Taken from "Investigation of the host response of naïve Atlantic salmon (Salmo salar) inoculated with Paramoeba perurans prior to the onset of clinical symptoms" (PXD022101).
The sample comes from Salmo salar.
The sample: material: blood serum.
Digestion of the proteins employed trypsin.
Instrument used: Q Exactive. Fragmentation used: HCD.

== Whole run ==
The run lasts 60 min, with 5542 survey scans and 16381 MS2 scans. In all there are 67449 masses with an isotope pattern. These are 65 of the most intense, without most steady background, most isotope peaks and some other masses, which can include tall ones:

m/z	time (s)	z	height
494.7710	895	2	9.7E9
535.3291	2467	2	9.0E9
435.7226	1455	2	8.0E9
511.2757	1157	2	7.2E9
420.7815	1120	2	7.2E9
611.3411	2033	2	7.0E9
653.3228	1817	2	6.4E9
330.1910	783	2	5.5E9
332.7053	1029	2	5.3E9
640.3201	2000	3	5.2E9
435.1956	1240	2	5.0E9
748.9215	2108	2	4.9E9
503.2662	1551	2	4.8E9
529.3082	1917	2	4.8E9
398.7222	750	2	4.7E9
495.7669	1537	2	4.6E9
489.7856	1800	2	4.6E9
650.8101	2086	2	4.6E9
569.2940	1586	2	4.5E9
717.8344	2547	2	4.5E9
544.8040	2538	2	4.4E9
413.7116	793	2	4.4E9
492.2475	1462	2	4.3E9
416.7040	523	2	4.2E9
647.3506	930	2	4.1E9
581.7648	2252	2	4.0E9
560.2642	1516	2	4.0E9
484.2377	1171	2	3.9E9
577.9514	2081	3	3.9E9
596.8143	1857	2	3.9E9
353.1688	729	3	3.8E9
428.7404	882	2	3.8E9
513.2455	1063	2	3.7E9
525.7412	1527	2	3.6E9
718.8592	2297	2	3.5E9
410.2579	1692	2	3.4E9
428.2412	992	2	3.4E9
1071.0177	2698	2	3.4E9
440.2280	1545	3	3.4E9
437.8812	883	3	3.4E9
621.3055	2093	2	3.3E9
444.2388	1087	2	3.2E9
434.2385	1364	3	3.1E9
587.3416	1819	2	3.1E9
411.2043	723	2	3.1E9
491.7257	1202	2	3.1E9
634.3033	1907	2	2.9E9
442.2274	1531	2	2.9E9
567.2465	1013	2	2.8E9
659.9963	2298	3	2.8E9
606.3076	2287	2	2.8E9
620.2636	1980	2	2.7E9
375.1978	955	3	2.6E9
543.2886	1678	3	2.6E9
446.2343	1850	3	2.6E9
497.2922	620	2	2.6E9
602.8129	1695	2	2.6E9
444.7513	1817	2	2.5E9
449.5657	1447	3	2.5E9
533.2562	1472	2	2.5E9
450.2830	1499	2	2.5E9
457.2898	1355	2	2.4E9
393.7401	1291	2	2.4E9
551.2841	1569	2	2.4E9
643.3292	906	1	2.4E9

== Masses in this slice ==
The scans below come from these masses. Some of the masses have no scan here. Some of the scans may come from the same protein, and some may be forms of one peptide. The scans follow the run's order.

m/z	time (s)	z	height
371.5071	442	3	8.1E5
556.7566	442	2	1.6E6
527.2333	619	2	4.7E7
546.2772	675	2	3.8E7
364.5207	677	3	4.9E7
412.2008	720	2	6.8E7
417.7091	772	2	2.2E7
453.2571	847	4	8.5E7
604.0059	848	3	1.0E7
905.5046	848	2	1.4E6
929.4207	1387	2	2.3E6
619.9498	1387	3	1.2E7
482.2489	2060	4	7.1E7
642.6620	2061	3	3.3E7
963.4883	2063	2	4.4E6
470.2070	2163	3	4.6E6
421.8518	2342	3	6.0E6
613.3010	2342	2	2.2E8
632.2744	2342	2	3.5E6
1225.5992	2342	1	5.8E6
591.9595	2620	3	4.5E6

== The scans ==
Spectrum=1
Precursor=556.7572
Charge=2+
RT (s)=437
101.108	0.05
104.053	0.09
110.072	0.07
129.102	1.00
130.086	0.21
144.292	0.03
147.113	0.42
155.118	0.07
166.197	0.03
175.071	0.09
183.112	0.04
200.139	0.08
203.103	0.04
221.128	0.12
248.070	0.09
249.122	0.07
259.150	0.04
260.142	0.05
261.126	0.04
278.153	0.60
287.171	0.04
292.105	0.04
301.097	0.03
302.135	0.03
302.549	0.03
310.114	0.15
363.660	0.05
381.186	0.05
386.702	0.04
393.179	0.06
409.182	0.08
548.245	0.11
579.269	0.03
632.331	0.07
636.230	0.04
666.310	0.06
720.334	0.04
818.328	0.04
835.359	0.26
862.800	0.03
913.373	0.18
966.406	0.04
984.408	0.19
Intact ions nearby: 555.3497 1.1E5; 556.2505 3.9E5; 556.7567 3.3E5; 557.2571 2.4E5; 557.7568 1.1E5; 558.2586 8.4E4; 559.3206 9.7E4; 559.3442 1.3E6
Peak identities: {"147.113": "y1+", "278.153": "y2+", "393.179": "y3+", "666.310": "y6+", "913.373": "y8+", "984.408": "y9+", "200.139": "b2+", "287.171": "b3+", "720.334": "b7+", "835.359": "b8+", "966.406": "b9+", "129.102": "y1-H2O+", "130.086": "y1-NH3+", "260.142": "y2-H2O+", "261.126": "y2-NH3+", "183.112": "b2-NH3+", "302.135": "b6-H2O++", "818.328": "b8-NH3+", "409.182": "b8-H2O++", "101.108": "a1+", "548.245": "precursor-NH3++", "175.071": "internal-SS", "248.070": "internal-SC[Carbamidomethyl]", "104.053": "imm M"}
Peptide call: KASC[Carbamidomethyl]SSVDMK - 0.99

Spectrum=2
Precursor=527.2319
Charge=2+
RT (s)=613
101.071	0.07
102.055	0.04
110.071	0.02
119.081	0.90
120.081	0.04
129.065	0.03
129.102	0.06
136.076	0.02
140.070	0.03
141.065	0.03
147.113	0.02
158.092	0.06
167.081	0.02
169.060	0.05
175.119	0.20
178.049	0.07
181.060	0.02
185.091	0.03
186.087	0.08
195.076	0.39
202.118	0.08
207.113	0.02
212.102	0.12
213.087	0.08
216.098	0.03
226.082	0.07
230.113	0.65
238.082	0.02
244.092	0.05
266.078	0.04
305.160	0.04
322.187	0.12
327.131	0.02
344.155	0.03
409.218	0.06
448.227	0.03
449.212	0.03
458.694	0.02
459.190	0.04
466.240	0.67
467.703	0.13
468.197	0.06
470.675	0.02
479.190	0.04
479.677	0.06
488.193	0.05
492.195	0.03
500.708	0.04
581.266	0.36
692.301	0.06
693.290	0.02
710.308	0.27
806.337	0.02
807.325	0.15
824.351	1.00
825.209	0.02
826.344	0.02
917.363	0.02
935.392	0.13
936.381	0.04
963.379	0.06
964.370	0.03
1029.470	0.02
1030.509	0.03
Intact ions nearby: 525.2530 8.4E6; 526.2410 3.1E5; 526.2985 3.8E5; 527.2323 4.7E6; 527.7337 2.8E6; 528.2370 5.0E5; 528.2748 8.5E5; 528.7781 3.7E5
Peak identities: {"175.119": "y1+", "322.187": "y2+", "409.218": "y3+", "466.240": "y4+", "581.266": "y5+", "710.308": "y6+", "824.351": "y7+", "230.113": "b2+", "344.155": "b3+", "158.092": "y1-NH3+", "305.160": "y2-NH3+", "448.227": "y4-H2O+", "449.212": "y4-NH3+", "692.301": "y6-H2O+", "806.337": "y7-H2O+", "807.325": "y7-NH3+", "935.392": "y8-NH3+", "467.703": "y8-H2O++", "468.197": "y8-NH3++", "212.102": "b2-H2O+", "213.087": "b2-NH3+", "327.131": "b3-NH3+", "202.118": "a2+", "216.098": "internal-NE-CO", "226.082": "internal-NE-H2O", "244.092": "internal-NE", "101.071": "imm Q", "102.055": "imm E", "120.081": "imm F"}
Peptide call: TQNEDGSFR - 0.99

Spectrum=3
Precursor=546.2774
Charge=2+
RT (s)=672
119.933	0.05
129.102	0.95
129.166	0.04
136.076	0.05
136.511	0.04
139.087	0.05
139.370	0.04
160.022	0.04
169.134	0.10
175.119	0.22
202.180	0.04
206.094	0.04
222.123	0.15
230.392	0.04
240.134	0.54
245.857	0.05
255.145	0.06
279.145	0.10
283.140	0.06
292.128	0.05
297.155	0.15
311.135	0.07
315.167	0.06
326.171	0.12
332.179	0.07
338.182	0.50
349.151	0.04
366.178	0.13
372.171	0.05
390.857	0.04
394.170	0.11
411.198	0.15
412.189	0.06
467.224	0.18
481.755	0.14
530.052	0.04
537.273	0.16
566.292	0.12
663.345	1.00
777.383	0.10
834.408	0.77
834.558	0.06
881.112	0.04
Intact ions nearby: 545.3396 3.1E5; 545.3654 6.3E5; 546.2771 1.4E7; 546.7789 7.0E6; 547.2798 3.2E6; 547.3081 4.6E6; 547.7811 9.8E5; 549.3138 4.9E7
Peak identities: {"175.119": "y1+", "338.182": "y2+", "467.224": "y3+", "566.292": "y4+", "663.345": "y5+", "332.179": "y5++", "777.383": "y6+", "834.408": "y7+", "481.755": "y8++", "315.167": "b3+", "240.134": "b2-H2O+", "297.155": "b3-H2O+", "411.198": "b4-H2O+", "537.273": "precursor-H2O++", "326.171": "internal-PVE", "136.076": "imm Y"}
Peptide call: EKGNPVEYR - 0.99

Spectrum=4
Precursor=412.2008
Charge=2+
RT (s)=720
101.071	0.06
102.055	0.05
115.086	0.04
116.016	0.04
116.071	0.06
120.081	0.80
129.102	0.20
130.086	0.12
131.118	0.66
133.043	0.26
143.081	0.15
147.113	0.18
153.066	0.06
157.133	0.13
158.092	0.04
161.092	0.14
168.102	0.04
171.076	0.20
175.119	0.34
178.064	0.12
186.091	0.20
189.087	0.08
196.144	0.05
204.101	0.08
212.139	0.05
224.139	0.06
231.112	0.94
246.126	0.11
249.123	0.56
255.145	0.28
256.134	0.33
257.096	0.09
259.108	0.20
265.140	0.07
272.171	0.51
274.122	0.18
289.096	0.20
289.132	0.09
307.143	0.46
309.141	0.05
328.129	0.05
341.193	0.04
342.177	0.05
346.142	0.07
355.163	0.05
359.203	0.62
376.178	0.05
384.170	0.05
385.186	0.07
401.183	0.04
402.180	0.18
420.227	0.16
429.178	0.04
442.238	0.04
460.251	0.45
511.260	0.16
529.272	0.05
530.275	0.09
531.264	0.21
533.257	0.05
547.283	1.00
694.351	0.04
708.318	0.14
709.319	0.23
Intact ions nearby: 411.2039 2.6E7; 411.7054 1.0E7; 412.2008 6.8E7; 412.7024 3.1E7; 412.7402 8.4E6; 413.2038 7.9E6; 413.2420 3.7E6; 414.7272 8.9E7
Peak identities: {"175.119": "y1+", "272.171": "y2+", "359.203": "y3+", "460.251": "y4+", "547.283": "y5+", "694.351": "y6+", "158.092": "y1-NH3+", "255.145": "y2-NH3+", "341.193": "y3-H2O+", "342.177": "y3-NH3+", "442.238": "y4-H2O+", "529.272": "y5-H2O+", "265.140": "y5-H2O++", "259.108": "b2-H2O+", "346.142": "b3-H2O+", "102.055": "a1+", "249.123": "a2+", "161.092": "internal-ST-CO", "171.076": "internal-ST-H2O", "189.087": "internal-ST", "120.081": "imm F"}
Peptide call: EFSTSPR - 0.99

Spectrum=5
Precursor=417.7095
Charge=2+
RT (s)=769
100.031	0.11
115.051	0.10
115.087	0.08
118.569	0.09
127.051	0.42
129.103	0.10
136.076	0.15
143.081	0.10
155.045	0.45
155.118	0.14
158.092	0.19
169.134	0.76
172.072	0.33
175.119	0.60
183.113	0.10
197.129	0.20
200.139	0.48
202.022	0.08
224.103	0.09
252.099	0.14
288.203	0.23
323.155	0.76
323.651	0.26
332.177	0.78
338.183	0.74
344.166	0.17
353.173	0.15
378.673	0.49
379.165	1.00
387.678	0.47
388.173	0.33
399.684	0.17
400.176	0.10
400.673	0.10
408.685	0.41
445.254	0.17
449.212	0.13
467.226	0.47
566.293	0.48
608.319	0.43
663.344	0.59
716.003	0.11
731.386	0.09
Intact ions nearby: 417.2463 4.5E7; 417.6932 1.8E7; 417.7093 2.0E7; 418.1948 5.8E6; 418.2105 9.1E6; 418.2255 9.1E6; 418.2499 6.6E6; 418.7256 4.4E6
Relative to scan 3, the neutral mass is about 257.14 Da lighter. Recurring here: that scan's y1+, y2+, y3+, y4+, y5+ and y5++.
Peak identities: {"175.119": "y1+", "338.183": "y2+", "467.226": "y3+", "566.293": "y4+", "663.344": "y5+", "332.177": "y5++", "172.072": "b2+", "158.092": "y1-NH3+", "449.212": "y3-H2O+", "155.045": "b2-NH3+", "252.099": "b3-NH3+", "136.076": "imm Y"}
Peptide call: GNPVEYR - 0.99

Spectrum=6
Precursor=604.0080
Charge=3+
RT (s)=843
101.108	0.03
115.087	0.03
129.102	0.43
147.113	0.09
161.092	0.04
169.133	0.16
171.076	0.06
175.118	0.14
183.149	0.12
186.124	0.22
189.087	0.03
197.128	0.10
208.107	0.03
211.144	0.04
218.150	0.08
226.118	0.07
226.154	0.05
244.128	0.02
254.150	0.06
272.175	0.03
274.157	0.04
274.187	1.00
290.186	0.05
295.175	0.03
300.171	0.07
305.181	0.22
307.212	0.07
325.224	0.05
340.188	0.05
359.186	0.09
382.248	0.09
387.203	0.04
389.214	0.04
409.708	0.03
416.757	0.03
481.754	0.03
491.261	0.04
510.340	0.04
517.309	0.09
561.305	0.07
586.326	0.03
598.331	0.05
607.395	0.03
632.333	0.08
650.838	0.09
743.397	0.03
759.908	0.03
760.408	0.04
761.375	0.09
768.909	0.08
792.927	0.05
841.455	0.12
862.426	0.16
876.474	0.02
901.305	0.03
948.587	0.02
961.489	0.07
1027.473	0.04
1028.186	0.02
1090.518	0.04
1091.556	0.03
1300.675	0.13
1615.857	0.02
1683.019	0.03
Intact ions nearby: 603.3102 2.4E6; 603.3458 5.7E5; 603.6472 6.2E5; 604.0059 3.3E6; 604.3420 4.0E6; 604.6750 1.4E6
Peak identities: {"175.118": "y1+", "274.187": "y2+", "389.214": "y3+", "517.309": "y4+", "632.333": "y5+", "761.375": "y6+", "862.426": "y7+", "961.489": "y8+", "1090.518": "y9+", "1300.675": "y11+", "650.838": "y11++", "743.397": "y13++", "792.927": "y14++", "841.455": "y15++", "561.305": "y15+++", "226.154": "b2+", "325.224": "b3+", "382.248": "b4+", "510.340": "b5+", "607.395": "b6+", "948.587": "b9+", "768.909": "b14++", "307.212": "b3-H2O+", "416.757": "b8-NH3++", "759.908": "b14-H2O++", "760.408": "b14-NH3++", "101.108": "a1+", "598.331": "precursor-NH3+++", "169.133": "internal-PV-CO", "183.149": "internal-PI-CO", "186.124": "internal-GK", "197.128": "internal-PV", "211.144": "internal-PI", "244.128": "internal-DK", "254.150": "internal-PVG", "340.188": "internal-PIE"}
Peptide call: KPVGKPIEVTEDKDVR - 0.99

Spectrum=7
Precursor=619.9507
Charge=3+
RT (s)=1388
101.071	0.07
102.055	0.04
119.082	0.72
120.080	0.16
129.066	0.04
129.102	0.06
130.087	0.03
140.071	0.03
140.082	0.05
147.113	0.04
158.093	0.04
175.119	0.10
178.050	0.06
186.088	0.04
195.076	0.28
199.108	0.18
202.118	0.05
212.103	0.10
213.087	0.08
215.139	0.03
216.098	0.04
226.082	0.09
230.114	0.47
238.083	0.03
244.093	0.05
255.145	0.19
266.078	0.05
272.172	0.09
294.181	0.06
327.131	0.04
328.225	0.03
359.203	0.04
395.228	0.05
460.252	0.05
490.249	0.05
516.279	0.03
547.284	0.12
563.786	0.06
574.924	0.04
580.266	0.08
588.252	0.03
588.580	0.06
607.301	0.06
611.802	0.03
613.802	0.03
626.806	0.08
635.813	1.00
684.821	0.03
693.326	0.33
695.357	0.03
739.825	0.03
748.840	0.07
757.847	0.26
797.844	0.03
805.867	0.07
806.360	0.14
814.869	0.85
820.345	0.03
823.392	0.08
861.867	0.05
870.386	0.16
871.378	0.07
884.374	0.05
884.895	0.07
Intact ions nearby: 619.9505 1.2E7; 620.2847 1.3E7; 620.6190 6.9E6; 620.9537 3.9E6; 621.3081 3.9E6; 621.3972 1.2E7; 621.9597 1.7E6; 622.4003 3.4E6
Relative to scan 4, this peptide measures about 1034.44 Da heavier. Recurring here: scan 4's y1+, y2+, y3+, y4+ and y5+.
Peak identities: {"175.119": "y1+", "272.172": "y2+", "359.203": "y3+", "460.252": "y4+", "547.284": "y5+", "823.392": "y7+", "490.249": "y8++", "563.786": "y9++", "607.301": "y10++", "635.813": "y11++", "693.326": "y12++", "757.847": "y13++", "814.869": "y14++", "230.114": "b2+", "158.093": "y1-NH3+", "255.145": "y2-NH3+", "806.360": "y7-NH3+", "626.806": "y11-H2O++", "748.840": "y13-H2O++", "805.867": "y14-H2O++", "870.386": "y15-NH3++", "212.103": "b2-H2O+", "213.087": "b2-NH3+", "327.131": "b3-NH3+", "202.118": "a2+", "216.098": "internal-NE-CO", "226.082": "internal-NE-H2O", "244.093": "internal-NE", "101.071": "imm Q", "102.055": "imm E", "120.080": "imm F"}
Peptide call: TQNEDGSFREFSTSPR - 0.99

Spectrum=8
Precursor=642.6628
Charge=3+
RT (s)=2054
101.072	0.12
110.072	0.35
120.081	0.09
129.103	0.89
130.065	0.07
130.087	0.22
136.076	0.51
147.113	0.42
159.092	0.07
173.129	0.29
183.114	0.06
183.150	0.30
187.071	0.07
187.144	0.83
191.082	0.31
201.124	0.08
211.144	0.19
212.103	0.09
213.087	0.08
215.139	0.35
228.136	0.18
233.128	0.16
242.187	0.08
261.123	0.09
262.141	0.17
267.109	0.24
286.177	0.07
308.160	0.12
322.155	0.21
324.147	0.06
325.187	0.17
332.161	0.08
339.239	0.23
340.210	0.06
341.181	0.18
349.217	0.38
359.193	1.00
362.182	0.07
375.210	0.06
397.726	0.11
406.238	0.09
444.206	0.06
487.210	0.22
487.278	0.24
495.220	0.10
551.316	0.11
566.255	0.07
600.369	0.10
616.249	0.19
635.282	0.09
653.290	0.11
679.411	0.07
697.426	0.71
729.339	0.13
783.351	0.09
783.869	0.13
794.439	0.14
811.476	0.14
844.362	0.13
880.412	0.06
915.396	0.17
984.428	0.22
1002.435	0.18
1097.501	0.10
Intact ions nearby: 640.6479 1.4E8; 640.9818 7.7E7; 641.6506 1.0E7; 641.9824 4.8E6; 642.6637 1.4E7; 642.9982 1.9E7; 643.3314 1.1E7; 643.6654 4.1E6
Peak identities: {"147.113": "y1+", "262.141": "y2+", "359.193": "y3+", "600.369": "y5+", "697.426": "y6+", "349.217": "y6++", "811.476": "y7+", "406.238": "y7++", "487.210": "b3+", "616.249": "b4+", "729.339": "b5+", "844.362": "b6+", "915.396": "b7+", "1002.435": "b8+", "129.103": "y1-H2O+", "130.087": "y1-NH3+", "341.181": "y3-H2O+", "679.411": "y6-H2O+", "340.210": "y6-H2O++", "794.439": "y7-NH3+", "397.726": "y7-NH3++", "984.428": "b8-H2O+", "1097.501": "b9-H2O+", "322.155": "a2+", "173.129": "internal-SL-CO", "183.114": "internal-SL-H2O", "183.150": "internal-PL-CO", "187.071": "internal-DA", "201.124": "internal-SL", "211.144": "internal-PL", "212.103": "internal-NP", "213.087": "internal-PD", "228.136": "internal-LN", "242.187": "internal-LK", "267.109": "internal-HE", "324.147": "internal-WH", "325.187": "internal-LNP", "339.239": "internal-PLK", "495.220": "internal-HEID", "551.316": "internal-PLKPD", "110.072": "imm H", "136.076": "imm Y", "159.092": "imm W"}
Peptide call: YWHEIDASLNPLKPDK - 0.99

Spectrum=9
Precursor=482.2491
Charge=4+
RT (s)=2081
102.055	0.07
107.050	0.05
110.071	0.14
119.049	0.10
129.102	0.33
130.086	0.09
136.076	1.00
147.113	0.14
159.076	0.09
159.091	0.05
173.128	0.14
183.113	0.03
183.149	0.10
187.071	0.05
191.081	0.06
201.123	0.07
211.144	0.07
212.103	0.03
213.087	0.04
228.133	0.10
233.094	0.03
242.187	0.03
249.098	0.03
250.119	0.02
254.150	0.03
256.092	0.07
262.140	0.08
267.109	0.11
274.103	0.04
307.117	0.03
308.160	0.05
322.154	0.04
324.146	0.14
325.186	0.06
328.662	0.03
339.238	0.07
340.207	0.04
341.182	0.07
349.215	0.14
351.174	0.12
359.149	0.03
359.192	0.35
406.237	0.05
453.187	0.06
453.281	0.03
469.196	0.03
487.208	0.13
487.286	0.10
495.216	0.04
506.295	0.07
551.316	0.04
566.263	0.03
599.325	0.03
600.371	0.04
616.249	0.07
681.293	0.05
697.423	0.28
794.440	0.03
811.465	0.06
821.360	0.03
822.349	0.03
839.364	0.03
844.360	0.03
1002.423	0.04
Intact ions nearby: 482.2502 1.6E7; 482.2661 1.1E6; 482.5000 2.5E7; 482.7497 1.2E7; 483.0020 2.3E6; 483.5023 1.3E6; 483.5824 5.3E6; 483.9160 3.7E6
Same neutral mass as scan 8, in a different charge state and at about the same time. Shared peaks include scan 8's y1+, y2+, y3+, y5+, y6+, y6++, y7+ and y7++.
Peak identities: {"147.113": "y1+", "262.140": "y2+", "359.192": "y3+", "487.286": "y4+", "600.371": "y5+", "697.423": "y6+", "349.215": "y6++", "811.465": "y7+", "406.237": "y7++", "506.295": "y9++", "599.325": "y11++", "487.208": "b3+", "616.249": "b4+", "844.360": "b6+", "1002.423": "b8+", "129.102": "y1-H2O+", "130.086": "y1-NH3+", "341.182": "y3-H2O+", "340.207": "y6-H2O++", "794.440": "y7-NH3+", "469.196": "b3-H2O+", "322.154": "a2+", "159.076": "internal-AS", "173.128": "internal-SL-CO", "183.113": "internal-SL-H2O", "183.149": "internal-PL-CO", "187.071": "internal-DA", "201.123": "internal-SL", "211.144": "internal-PL", "212.103": "internal-NP", "213.087": "internal-PD", "228.133": "internal-LN", "242.187": "internal-LK", "249.098": "internal-HE-H2O", "256.092": "internal-DAS-H2O", "267.109": "internal-HE", "274.103": "internal-DAS", "324.146": "internal-WH", "325.186": "internal-LNP", "339.238": "internal-PLK", "453.187": "internal-WHE", "453.281": "internal-NPLK", "495.216": "internal-HEID", "551.316": "internal-PLKPD", "102.055": "imm E", "110.071": "imm H", "136.076": "imm Y", "159.091": "imm W"}
Peptide call: YWHEIDASLNPLKPDK - 0.99

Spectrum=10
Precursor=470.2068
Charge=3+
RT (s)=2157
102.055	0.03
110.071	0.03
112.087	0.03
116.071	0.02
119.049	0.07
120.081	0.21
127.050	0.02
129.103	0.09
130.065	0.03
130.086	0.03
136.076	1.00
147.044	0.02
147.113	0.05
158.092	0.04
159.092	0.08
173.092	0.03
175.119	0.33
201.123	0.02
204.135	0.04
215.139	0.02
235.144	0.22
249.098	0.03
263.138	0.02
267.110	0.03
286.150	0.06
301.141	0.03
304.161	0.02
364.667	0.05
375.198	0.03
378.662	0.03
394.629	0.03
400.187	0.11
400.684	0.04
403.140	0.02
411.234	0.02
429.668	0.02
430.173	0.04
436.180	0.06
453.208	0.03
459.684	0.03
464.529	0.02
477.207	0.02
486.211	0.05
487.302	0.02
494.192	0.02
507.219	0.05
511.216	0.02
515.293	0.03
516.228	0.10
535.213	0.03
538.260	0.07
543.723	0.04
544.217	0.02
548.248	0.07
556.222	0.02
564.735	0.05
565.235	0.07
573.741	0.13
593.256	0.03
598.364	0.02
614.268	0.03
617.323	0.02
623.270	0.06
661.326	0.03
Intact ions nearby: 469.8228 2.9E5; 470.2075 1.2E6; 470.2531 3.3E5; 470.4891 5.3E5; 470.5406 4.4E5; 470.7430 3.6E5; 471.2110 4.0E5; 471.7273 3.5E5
Peak identities: {"175.119": "y1+", "304.161": "y2+", "375.198": "y3+", "538.260": "y4+", "403.140": "y6++", "459.684": "y7++", "516.228": "y8++", "573.741": "y9++", "623.270": "y10++", "263.138": "b2+", "158.092": "y1-NH3+", "286.150": "y2-H2O+", "394.629": "y6-NH3++", "507.219": "y8-H2O++", "564.735": "y9-H2O++", "614.268": "y10-H2O++", "235.144": "a2+", "464.529": "precursor-NH3+++", "494.192": "internal-ILND[Cation:Ca]", "102.055": "imm E", "112.087": "imm R-NH3", "136.076": "imm Y"}
Peptide call: YVDILNDYAER + a calcium ion in place of two protons (+37.947 Da) (site open) - 0.90

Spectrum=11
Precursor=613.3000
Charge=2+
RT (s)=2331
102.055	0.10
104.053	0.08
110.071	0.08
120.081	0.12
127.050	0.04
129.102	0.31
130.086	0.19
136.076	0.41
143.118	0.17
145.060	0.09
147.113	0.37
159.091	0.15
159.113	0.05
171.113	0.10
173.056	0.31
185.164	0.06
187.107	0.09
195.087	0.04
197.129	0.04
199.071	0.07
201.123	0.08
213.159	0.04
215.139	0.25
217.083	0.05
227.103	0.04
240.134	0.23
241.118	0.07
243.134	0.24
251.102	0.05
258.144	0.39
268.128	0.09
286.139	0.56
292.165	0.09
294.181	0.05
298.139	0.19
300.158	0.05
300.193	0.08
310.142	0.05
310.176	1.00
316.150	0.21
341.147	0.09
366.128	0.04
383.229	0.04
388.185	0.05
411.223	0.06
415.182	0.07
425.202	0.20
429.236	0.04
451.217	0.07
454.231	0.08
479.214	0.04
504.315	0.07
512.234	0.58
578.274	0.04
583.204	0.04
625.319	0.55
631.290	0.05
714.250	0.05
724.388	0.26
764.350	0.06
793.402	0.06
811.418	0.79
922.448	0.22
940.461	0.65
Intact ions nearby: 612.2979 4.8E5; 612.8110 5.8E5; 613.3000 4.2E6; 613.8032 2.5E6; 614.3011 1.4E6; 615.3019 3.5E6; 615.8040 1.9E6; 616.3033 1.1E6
Peak identities: {"147.113": "y1+", "310.176": "y2+", "425.202": "y3+", "512.234": "y4+", "625.319": "y5+", "724.388": "y6+", "811.418": "y7+", "940.461": "y8+", "173.056": "b2+", "286.139": "b3+", "415.182": "b4+", "129.102": "y1-H2O+", "130.086": "y1-NH3+", "292.165": "y2-H2O+", "793.402": "y7-H2O+", "922.448": "y8-H2O+", "268.128": "b3-H2O+", "145.060": "a2+", "258.144": "a3+", "143.118": "internal-GL-CO", "159.113": "internal-SV-CO", "171.113": "internal-GL", "185.164": "internal-VI-CO", "187.107": "internal-SV", "199.071": "internal-ES-H2O", "201.123": "internal-IS", "213.159": "internal-VI", "215.139": "internal-LE-CO", "217.083": "internal-ES", "243.134": "internal-LE", "298.139": "internal-ESV-H2O", "300.158": "internal-GLE", "300.193": "internal-SVI", "316.150": "internal-ESV", "366.128": "internal-SDY", "429.236": "internal-LESV", "479.214": "internal-ISDY", "102.055": "imm E", "136.076": "imm Y"}
Peptide call: DGLESVISDYK - 0.99

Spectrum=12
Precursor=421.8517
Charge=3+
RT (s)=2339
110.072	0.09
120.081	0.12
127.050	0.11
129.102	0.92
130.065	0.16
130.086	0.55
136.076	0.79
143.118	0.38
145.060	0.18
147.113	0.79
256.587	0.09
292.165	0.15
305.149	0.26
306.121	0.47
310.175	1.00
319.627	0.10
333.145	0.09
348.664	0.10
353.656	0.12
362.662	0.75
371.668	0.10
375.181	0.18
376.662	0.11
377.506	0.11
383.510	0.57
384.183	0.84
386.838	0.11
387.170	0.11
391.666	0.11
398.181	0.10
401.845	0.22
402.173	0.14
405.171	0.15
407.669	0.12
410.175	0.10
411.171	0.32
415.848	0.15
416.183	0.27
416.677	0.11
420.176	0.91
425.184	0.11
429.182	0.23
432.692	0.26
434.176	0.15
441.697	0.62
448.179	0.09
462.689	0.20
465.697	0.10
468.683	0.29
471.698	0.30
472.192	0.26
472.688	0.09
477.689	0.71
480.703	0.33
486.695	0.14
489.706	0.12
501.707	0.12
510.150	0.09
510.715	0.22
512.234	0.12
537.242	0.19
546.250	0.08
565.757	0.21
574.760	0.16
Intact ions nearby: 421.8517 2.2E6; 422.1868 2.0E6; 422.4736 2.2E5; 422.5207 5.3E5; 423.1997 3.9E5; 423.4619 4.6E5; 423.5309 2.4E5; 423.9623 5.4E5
Compared with scan 11, this peptide measures about 37.95 Da heavier. Recurring here: that scan's y1+, y2+ and y4+.
Peak identities: {"147.113": "y1+", "310.175": "y2+", "512.234": "y4+", "489.706": "y8++", "546.250": "y9++", "574.760": "y10++", "383.510": "y10+++", "129.102": "y1-H2O+", "130.086": "y1-NH3+", "292.165": "y2-H2O+", "480.703": "y8-H2O++", "537.242": "y9-H2O++", "565.757": "y10-H2O++", "145.060": "a2+", "415.848": "precursor-H2O+++", "136.076": "imm Y"}
Peptide call: DGLESVISDYK plus a calcium ion in place of two protons (+37.947 Da), site not determined - 0.90

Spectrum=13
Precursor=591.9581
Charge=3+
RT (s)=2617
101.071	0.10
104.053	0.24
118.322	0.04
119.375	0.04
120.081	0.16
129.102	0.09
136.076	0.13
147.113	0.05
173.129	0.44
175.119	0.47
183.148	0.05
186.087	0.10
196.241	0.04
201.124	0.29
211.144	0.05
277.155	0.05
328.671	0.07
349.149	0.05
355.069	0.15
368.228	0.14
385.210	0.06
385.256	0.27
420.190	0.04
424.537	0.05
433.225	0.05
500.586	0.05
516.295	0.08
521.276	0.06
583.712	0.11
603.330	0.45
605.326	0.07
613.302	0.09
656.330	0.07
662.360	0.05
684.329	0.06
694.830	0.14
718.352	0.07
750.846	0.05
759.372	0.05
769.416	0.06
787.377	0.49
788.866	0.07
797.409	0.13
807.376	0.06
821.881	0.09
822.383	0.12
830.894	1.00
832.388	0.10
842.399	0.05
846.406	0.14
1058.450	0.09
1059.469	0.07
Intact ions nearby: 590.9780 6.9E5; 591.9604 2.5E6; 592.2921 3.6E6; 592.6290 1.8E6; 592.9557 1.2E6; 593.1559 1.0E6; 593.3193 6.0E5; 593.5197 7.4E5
Peak identities: -
Peptide call: no reliable match

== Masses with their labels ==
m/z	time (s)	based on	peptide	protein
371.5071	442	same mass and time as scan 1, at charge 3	KASC[Carbamidomethyl]SSVDMK	Complement C5 isoform X1 (A0A1S3PRG9)
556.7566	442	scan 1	KASC[Carbamidomethyl]SSVDMK	Complement C5 isoform X1 (A0A1S3PRG9)
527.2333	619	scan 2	TQNEDGSFR	Complement C5 isoform X1 (A0A1S3PRG9)
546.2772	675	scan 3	EKGNPVEYR	Complement C5 isoform X1 (A0A1S3PRG9)
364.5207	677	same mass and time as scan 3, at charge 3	EKGNPVEYR	Complement C5 isoform X1 (A0A1S3PRG9)
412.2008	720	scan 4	EFSTSPR	Complement C5 isoform X1 (A0A1S3PRG9)
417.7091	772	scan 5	GNPVEYR	Complement C5 isoform X1 (A0A1S3PRG9)
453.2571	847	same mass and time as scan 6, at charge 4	KPVGKPIEVTEDKDVR	Complement C5 isoform X1 (A0A1S3PRG9)
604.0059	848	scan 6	KPVGKPIEVTEDKDVR	Complement C5 isoform X1 (A0A1S3PRG9)
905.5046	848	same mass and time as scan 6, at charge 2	KPVGKPIEVTEDKDVR	Complement C5 isoform X1 (A0A1S3PRG9)
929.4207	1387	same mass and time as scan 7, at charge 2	TQNEDGSFREFSTSPR	Complement C5 isoform X1 (A0A1S3PRG9)
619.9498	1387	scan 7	TQNEDGSFREFSTSPR	Complement C5 isoform X1 (A0A1S3PRG9)
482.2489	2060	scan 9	YWHEIDASLNPLKPDK	Complement C5 isoform X1 (A0A1S3PRG9)
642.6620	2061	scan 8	YWHEIDASLNPLKPDK	Complement C5 isoform X1 (A0A1S3PRG9)
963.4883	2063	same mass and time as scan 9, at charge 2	YWHEIDASLNPLKPDK	Complement C5 isoform X1 (A0A1S3PRG9)
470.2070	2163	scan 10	YVDILNDYAER + a calcium ion in place of two protons (+37.947 Da) (site open)	Complement C5 isoform X1 (A0A1S3PRG9)
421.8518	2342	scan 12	DGLESVISDYK plus a calcium ion in place of two protons (+37.947 Da), site not determined	Complement C5 isoform X1 (A0A1S3PRG9)
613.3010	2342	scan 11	DGLESVISDYK	Complement C5 isoform X1 (A0A1S3PRG9)
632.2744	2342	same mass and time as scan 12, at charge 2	DGLESVISDYK with a calcium ion in place of two protons (+37.947 Da) (unlocalised)	Complement C5 isoform X1 (A0A1S3PRG9)
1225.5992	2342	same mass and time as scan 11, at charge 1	DGLESVISDYK	Complement C5 isoform X1 (A0A1S3PRG9)
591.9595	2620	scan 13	unlabelled	-

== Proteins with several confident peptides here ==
- Scans 1, 2, 3, 4, 5, 6, 7, 8, 9, 10, 11 and 12: 10 peptides of Complement C5 isoform X1 (c5, A0A1S3PRG9). These scans cover residues 1127-1142, 1233-1257, 1348-1363, 1458-1468, 1618-1627 and 1676-1686 of its 1692 residues.